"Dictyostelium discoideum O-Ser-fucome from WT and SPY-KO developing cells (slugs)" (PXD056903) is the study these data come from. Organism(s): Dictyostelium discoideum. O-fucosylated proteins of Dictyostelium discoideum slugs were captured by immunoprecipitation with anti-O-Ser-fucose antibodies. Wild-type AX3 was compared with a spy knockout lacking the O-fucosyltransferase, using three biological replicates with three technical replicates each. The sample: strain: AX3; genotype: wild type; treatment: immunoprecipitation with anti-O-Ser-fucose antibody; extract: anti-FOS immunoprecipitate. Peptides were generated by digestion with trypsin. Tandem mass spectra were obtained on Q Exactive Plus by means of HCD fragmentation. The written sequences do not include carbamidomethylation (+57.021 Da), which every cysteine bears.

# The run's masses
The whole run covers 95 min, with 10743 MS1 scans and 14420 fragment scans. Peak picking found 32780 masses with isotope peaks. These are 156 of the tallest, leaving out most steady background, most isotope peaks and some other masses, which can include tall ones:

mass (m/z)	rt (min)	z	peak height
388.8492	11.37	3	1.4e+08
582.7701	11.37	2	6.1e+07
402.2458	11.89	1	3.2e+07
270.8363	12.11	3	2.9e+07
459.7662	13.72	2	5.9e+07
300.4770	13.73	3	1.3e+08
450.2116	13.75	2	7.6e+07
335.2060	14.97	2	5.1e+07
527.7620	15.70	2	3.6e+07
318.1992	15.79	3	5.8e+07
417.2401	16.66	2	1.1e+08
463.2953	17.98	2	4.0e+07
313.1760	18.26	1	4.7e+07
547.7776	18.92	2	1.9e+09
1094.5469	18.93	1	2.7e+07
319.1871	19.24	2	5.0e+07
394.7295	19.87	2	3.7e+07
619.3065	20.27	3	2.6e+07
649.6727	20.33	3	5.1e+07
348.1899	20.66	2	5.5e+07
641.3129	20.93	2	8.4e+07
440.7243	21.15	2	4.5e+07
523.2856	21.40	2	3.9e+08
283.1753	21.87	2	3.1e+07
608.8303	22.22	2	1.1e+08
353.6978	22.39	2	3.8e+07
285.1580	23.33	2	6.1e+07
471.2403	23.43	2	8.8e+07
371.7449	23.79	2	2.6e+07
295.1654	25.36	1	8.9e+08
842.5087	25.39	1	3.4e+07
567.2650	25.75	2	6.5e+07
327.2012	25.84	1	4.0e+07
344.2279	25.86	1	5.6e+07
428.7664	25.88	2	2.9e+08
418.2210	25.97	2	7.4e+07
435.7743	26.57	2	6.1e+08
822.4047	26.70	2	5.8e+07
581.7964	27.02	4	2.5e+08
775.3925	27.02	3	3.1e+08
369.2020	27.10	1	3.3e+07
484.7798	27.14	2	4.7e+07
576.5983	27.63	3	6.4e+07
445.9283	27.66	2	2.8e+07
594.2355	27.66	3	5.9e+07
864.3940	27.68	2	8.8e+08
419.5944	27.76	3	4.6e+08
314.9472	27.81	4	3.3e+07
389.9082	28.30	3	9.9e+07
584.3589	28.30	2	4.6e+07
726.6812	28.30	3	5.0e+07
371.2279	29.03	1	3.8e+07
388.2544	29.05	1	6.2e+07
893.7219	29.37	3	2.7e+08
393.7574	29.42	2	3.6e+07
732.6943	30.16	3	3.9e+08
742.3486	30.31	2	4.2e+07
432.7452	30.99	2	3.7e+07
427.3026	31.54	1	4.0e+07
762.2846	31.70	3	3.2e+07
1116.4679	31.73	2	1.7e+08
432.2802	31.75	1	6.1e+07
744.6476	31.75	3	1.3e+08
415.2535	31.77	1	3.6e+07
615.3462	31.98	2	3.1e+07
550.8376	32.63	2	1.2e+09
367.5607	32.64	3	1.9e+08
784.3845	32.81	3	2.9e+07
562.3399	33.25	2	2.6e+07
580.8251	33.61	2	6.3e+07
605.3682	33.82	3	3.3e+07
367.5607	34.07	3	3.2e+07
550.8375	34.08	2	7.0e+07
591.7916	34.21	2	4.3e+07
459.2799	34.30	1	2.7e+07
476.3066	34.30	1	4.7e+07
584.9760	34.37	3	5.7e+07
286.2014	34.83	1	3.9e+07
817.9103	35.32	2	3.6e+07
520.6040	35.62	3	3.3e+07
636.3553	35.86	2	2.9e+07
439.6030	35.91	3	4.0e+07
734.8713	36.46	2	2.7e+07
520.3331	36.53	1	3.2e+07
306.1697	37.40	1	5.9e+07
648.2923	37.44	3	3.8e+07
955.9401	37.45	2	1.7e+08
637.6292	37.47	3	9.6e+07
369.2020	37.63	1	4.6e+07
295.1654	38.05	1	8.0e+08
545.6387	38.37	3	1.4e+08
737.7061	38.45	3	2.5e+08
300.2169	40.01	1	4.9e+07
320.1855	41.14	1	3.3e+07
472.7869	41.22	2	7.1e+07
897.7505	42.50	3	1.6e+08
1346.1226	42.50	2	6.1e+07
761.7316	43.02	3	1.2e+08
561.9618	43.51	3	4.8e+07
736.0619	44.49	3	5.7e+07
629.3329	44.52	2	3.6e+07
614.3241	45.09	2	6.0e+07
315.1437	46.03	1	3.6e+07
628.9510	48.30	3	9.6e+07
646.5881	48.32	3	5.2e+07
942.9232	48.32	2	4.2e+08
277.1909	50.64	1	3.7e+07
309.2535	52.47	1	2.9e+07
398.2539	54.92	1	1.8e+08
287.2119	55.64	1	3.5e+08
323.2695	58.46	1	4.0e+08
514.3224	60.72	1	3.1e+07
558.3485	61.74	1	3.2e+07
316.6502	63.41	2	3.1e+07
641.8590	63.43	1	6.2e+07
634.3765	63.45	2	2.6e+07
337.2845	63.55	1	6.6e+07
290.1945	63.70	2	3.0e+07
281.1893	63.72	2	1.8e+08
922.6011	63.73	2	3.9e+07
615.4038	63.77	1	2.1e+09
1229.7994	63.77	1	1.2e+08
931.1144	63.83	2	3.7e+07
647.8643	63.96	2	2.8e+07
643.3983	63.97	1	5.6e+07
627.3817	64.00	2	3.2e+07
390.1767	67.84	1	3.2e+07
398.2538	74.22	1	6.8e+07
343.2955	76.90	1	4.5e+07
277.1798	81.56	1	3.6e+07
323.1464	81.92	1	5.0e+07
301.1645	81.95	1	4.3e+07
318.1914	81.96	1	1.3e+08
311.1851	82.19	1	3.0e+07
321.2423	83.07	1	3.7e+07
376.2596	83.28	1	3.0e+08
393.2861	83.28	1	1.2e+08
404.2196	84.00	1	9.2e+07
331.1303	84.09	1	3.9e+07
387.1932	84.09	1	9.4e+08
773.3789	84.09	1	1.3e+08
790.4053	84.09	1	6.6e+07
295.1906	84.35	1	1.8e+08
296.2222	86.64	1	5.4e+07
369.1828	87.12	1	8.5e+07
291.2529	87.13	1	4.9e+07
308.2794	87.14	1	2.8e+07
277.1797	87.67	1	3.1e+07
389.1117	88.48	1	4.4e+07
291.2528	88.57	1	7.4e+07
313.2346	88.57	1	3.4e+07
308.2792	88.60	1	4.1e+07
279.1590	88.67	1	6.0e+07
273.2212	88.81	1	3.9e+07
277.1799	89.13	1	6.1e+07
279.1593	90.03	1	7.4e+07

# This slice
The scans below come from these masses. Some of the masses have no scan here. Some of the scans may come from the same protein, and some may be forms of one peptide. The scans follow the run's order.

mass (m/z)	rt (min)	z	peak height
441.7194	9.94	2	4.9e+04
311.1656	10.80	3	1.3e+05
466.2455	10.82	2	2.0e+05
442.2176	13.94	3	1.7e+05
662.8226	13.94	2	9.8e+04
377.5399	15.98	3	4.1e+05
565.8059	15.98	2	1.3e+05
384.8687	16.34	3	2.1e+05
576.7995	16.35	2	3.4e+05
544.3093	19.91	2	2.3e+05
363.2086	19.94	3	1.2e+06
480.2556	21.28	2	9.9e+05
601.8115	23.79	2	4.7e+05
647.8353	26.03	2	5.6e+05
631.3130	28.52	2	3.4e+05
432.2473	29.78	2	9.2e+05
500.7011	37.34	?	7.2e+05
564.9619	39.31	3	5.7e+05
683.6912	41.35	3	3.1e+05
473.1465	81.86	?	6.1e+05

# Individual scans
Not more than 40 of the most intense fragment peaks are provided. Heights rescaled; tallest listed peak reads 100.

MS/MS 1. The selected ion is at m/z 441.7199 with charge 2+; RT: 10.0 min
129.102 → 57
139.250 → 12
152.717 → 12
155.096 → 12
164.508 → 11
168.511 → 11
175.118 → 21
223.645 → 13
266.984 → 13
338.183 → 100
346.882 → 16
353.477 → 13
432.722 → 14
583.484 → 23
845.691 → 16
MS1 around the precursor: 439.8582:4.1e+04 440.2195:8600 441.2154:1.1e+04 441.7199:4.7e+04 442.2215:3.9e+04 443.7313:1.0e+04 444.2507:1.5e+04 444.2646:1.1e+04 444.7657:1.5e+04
Best hit: KAETDYR
Est. probability: 0.55
Also possible: none found
What each peak is: 175.12 y1, 338.18 y2, 432.72 precursor-H2O^2+

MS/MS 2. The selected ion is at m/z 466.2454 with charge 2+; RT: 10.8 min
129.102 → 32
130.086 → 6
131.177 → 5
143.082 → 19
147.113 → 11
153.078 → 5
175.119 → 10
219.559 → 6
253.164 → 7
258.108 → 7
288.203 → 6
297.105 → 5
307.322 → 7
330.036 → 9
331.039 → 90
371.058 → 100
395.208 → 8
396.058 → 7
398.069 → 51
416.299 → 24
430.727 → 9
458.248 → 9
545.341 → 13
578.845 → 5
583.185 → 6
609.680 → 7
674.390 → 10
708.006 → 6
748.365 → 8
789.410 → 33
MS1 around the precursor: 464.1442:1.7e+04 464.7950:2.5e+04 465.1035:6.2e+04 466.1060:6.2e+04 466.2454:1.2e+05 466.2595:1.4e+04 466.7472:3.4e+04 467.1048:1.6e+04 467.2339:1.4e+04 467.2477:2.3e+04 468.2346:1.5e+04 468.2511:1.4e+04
Best hit: AADEEIRK
Est. probability: 0.95
Also possible: none found
What each peak is: 129.10 y1-H2O, 130.09 y1-NH3, 143.08 b2, 147.11 y1, 258.11 b3, 395.21 y6^2+, 416.30 y3, 430.73 y7^2+, 545.34 y4, 674.39 y5, 789.41 y6

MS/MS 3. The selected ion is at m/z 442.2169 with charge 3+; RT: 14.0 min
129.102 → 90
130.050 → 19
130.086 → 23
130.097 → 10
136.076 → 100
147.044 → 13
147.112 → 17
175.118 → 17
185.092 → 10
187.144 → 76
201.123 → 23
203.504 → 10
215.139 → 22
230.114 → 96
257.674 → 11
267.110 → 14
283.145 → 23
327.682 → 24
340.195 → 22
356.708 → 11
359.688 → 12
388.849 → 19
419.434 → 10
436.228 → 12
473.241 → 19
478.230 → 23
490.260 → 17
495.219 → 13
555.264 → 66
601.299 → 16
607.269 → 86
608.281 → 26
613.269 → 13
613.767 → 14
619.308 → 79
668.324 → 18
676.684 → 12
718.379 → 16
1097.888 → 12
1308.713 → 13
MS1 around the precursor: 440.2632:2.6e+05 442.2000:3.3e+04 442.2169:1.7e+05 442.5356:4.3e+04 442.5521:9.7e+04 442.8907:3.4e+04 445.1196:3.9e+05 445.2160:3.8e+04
Best hit: KYDAEVEQNTK
Est. probability: 0.99
Also possible: none found
What each peak is: 129.10 y1-H2O, 130.09 y1-NH3, 136.08 Y immonium, 147.11 y1, 359.69 y6^2+, 478.23 b4, 490.26 y4, 601.30 y5-H2O, 607.27 b5, 619.31 y5

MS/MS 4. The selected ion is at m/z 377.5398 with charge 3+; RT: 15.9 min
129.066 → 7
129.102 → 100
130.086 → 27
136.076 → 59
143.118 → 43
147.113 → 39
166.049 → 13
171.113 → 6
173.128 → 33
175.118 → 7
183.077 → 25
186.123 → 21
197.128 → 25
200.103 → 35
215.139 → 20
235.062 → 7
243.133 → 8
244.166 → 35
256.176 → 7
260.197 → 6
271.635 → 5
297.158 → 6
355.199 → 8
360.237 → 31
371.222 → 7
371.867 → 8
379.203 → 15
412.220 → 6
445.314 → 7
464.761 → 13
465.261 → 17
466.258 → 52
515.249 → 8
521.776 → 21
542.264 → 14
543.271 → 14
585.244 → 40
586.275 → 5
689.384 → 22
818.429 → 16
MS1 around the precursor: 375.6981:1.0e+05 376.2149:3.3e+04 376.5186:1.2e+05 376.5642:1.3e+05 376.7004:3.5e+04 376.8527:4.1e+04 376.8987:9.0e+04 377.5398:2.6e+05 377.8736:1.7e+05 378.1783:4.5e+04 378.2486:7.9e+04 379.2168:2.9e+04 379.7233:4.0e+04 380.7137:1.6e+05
Best hit: AQIEDEGKIK
Est. probability: 0.98
Also possible: none found
What each peak is: 129.10 y1-H2O, 130.09 y1-NH3, 147.11 y1, 183.08 b2-NH3, 200.10 b2, 260.20 y2, 371.87 precursor-NH3^3+, 445.31 y4, 466.26 y8^2+, 521.78 y9-NH3^2+, 689.38 y6, 818.43 y7

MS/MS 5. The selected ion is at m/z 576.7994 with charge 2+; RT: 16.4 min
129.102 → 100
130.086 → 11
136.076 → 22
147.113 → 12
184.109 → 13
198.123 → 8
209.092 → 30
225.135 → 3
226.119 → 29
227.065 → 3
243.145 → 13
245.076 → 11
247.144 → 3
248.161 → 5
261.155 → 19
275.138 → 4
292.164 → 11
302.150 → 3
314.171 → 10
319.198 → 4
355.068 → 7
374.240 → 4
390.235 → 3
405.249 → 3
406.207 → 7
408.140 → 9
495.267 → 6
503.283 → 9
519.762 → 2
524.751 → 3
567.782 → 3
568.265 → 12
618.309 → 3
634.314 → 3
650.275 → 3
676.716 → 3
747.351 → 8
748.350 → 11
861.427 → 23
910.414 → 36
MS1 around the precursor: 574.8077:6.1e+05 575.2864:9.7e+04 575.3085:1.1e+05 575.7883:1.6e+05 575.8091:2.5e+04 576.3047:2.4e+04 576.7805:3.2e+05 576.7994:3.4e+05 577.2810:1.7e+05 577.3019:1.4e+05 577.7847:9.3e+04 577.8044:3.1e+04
Best hit: YKLNDEAATK
Est. probability: 0.99
Also possible: none found
What each peak is: 129.10 y1-H2O, 130.09 y1-NH3, 136.08 Y immonium, 147.11 y1, 248.16 y2, 275.14 b2-NH3, 292.16 b2, 319.20 y3, 390.24 y4, 405.25 b3, 495.27 y9^2+, 567.78 precursor-H2O^2+, 634.31 b5, 748.35 y7, 861.43 y8

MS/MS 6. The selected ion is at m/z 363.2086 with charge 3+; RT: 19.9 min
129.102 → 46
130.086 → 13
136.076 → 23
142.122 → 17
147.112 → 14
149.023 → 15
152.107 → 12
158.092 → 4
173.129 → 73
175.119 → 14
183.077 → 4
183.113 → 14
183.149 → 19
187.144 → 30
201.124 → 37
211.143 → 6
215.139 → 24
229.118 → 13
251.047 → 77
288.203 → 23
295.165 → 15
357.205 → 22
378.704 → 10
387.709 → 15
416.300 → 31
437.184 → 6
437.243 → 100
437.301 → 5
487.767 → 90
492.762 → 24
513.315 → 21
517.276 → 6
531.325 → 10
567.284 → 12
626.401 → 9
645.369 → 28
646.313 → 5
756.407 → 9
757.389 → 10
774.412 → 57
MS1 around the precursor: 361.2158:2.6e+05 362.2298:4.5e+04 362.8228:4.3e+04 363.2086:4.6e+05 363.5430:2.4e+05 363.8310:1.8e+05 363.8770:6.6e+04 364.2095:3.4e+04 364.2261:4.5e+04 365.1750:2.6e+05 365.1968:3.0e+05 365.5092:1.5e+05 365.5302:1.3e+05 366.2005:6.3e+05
Best hit: LTVENDLRK
Est. probability: 0.99
Also possible: none found
What each peak is: 129.10 y1-H2O, 130.09 y1-NH3, 147.11 y1, 173.13 int. TV-CO, 183.11 int. TV-H2O, 187.14 a2, 201.12 int. TV, 215.14 b2, 229.12 int. VE, 357.21 precursor-H2O^3+, 378.70 y6-H2O^2+, 387.71 y6^2+, 416.30 y3, 437.24 y7^2+, 487.77 y8^2+, 513.32 y4-H2O, 531.33 y4, 645.37 y5, 756.41 y6-H2O, 757.39 y6-NH3, 774.41 y6

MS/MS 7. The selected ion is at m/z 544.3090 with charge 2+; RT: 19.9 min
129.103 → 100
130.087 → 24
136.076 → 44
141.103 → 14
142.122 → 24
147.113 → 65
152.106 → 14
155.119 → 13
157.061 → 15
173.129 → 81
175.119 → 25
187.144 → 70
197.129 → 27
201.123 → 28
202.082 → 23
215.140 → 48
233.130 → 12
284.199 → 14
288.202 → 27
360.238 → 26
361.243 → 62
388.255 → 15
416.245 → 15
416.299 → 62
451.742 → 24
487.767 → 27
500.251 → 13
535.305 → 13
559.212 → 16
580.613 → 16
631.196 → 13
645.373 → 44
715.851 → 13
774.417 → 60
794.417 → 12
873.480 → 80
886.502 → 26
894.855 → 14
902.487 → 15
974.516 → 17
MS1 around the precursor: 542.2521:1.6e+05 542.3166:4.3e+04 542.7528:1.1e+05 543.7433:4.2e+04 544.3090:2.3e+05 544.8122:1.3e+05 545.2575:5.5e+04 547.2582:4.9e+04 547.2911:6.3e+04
Same neutral mass as scan 6, in a different charge state and at about the same time. Recurring here: scan 6's b2, y1, y3, y5, y6 and y8^2+.
Best hit: LTVENDLRK
Est. probability: 0.99
Also possible: none found
What each peak is: 129.10 y1-H2O, 130.09 y1-NH3, 147.11 y1, 173.13 int. TV-CO, 187.14 a2, 197.13 b2-H2O, 201.12 int. TV, 215.14 b2, 416.30 y3, 487.77 y8^2+, 535.31 precursor-H2O^2+, 645.37 y5, 774.42 y6, 873.48 y7, 974.52 y8

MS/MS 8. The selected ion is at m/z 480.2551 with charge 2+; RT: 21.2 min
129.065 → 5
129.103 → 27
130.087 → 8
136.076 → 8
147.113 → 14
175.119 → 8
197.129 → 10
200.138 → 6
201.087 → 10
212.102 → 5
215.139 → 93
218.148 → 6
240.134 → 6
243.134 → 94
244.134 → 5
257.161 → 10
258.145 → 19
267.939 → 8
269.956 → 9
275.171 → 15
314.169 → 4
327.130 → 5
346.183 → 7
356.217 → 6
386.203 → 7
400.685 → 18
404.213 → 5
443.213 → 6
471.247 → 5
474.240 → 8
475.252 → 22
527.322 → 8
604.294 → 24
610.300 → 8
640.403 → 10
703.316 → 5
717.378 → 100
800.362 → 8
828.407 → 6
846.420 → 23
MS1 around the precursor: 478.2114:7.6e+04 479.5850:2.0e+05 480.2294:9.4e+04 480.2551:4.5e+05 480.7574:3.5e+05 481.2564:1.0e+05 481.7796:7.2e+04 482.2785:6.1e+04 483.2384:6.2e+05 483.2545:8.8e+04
Best hit: LELEAEQK
Est. probability: 0.99
Also possible: none found
What each peak is: 129.10 y1-H2O, 130.09 y1-NH3, 147.11 y1, 201.09 int. EA, 215.14 a2, 243.13 b2, 257.16 y2-H2O, 258.15 y2-NH3, 275.17 y2, 314.17 int. LEA, 356.22 b3, 386.20 y3-H2O, 404.21 y3, 443.21 int. ELEA, 471.25 precursor-H2O^2+, 475.25 y4, 604.29 y5, 717.38 y6, 828.41 y7-H2O, 846.42 y7

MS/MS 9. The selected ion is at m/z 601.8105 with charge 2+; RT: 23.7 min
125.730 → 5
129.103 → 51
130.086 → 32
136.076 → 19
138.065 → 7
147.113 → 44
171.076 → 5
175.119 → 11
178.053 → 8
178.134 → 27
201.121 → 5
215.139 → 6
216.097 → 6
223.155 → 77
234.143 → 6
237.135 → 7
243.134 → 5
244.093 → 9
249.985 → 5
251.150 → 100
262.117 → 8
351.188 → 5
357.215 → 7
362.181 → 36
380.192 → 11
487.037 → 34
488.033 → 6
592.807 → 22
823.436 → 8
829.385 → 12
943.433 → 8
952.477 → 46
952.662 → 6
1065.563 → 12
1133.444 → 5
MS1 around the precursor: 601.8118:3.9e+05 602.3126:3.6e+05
Best hit: HLETSFNNLK
Est. probability: 0.99
Also possible: none found
What each peak is: 129.10 y1-H2O, 130.09 y1-NH3, 147.11 y1, 215.14 int. LE-CO, 223.16 a2, 243.13 int. LE, 251.15 b2, 262.12 int. FN, 357.22 y3-NH3, 362.18 b3-H2O, 380.19 b3, 592.81 precursor-H2O^2+, 823.44 y7, 829.39 b7, 943.43 b8, 952.48 y8, 1065.56 y9

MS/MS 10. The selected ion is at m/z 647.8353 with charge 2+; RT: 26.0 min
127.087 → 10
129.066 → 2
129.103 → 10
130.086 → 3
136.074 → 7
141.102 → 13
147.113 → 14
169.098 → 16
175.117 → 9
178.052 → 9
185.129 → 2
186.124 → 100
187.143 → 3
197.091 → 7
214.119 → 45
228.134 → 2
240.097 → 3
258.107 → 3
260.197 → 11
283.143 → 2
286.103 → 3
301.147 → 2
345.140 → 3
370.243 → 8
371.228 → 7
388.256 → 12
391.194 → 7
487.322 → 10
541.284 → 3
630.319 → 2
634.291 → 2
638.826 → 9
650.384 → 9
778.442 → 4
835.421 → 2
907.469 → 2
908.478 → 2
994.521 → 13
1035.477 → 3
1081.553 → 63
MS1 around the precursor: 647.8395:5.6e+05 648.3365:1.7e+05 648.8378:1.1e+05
Best hit: NVSSEQYVQIK
Est. probability: 0.99
Also possible: none found
What each peak is: 129.10 y1-H2O, 130.09 y1-NH3, 136.07 Y immonium, 147.11 y1, 186.12 a2, 197.09 b2-NH3, 214.12 b2, 228.13 int. VQ, 240.10 int. EQ-H2O, 258.11 int. EQ, 260.20 y2, 283.14 b3-H2O, 301.15 b3, 345.14 int. SEQ, 370.24 y3-H2O, 371.23 y3-NH3, 388.26 y3, 487.32 y4, 541.28 y9^2+, 638.83 precursor-H2O^2+, 650.38 y5, 778.44 y6, 994.52 y8, 1035.48 b9, 1081.55 y9

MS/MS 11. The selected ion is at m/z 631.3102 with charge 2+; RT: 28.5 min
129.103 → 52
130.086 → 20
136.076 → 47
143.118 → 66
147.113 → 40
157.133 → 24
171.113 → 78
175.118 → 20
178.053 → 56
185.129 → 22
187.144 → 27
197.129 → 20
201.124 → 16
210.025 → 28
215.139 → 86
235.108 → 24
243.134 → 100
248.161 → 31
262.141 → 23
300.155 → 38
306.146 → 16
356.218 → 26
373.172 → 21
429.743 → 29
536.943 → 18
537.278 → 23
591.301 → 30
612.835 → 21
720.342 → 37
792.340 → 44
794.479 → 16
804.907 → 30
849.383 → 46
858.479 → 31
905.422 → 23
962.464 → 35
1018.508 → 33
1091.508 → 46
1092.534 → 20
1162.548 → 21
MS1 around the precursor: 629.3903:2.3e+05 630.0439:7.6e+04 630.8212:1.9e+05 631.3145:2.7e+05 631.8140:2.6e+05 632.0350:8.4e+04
Best hit: VAELEESLEDK
Est. probability: 0.99
Also possible: none found
What each peak is: 129.10 y1-H2O, 130.09 y1-NH3, 143.12 a2, 147.11 y1, 171.11 b2, 262.14 y2, 300.16 b3, 373.17 y3-H2O, 591.30 y5, 720.34 y6, 849.38 y7, 962.46 y8, 1091.51 y9, 1162.55 y10

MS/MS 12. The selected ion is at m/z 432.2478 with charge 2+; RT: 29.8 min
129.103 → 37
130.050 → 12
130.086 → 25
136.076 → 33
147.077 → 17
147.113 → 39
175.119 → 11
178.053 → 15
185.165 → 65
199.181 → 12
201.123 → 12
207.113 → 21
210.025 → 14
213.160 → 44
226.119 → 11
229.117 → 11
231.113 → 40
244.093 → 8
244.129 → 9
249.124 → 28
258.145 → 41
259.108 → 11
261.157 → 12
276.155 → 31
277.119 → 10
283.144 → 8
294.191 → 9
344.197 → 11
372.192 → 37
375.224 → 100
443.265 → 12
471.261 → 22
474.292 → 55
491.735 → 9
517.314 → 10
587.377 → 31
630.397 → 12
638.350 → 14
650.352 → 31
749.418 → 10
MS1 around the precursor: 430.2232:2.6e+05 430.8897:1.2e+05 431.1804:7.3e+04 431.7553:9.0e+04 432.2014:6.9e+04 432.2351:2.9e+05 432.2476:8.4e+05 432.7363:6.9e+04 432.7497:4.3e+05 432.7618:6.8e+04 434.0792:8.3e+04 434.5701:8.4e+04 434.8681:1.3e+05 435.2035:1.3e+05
Best hit: EFLVVEK
Est. probability: 0.98
Also possible: none found
What each peak is: 129.10 y1-H2O, 130.09 y1-NH3, 147.11 y1, 185.17 int. LV-CO, 201.12 int. VE-CO, 213.16 int. LV, 229.12 int. VE, 249.12 a2, 258.15 y2-H2O, 259.11 b2-H2O, 276.16 y2, 277.12 b2, 294.19 y5^2+, 372.19 b3-H2O, 375.22 y3, 471.26 b4-H2O, 474.29 y4, 587.38 y5

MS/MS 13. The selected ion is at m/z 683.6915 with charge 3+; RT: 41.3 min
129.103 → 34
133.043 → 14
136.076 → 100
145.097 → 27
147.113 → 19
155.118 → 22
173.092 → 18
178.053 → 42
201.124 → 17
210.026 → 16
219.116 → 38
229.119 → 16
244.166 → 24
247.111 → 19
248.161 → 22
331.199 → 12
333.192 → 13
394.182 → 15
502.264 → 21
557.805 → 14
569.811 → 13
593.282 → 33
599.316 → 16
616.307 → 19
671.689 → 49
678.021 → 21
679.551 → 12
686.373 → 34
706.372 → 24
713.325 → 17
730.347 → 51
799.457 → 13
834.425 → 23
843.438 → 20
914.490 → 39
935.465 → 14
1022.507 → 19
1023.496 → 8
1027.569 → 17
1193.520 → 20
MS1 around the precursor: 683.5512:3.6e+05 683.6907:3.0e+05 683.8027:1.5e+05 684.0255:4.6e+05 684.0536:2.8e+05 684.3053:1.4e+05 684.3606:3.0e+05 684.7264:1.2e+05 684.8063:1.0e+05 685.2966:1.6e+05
Best hit: KLESDIIDLSTQLDTETK
Est. probability: 0.99
Also possible: none found
What each peak is: 129.10 y1-H2O, 147.11 y1, 248.16 y2, 557.81 b10^2+, 593.28 y5, 599.32 b11-H2O^2+, 678.02 precursor-NH3^3+, 686.37 b6, 706.37 y6, 799.46 b7, 834.43 y7, 914.49 b8, 935.47 y8, 1022.51 y9, 1027.57 b9

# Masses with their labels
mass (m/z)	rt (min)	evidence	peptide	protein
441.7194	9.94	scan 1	KAETDYR (uncertain)	mhcA, if the peptide is right
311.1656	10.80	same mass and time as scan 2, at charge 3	AADEEIRK	mhcA
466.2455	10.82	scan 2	AADEEIRK	mhcA
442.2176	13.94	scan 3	KYDAEVEQNTK	mhcA
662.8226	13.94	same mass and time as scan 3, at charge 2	KYDAEVEQNTK	mhcA
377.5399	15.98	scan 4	AQIEDEGKIK	mhcA
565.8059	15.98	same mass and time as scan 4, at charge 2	AQIEDEGKIK	mhcA
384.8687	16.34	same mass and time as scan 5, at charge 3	YKLNDEAATK	mhcA
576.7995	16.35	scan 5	YKLNDEAATK	mhcA
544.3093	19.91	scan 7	LTVENDLRK	mhcA
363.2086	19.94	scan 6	LTVENDLRK	mhcA
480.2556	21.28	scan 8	LELEAEQK	mhcA
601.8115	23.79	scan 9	HLETSFNNLK	mhcA
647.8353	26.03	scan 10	NVSSEQYVQIK	mhcA
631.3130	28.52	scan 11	VAELEESLEDK	mhcA
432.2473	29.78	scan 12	EFLVVEK	mhcA
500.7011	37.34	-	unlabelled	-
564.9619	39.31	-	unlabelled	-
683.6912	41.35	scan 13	KLESDIIDLSTQLDTETK	mhcA
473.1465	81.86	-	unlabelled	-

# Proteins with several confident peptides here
- Scans 2, 3, 4, 5, 6, 7, 8, 9, 10, 11, 12 and 13: 11 peptides of Myosin-2 heavy chain (mhcA, P08799). These scans cover residues 1259-1276, 1444-1454, 1516-1526, 1593-1610, 1639-1646, 1742-1752, 1825-1834, 1881-1890, 2033-2039 and 2059-2067 of its 2116 residues. Scan 1 may belong here too.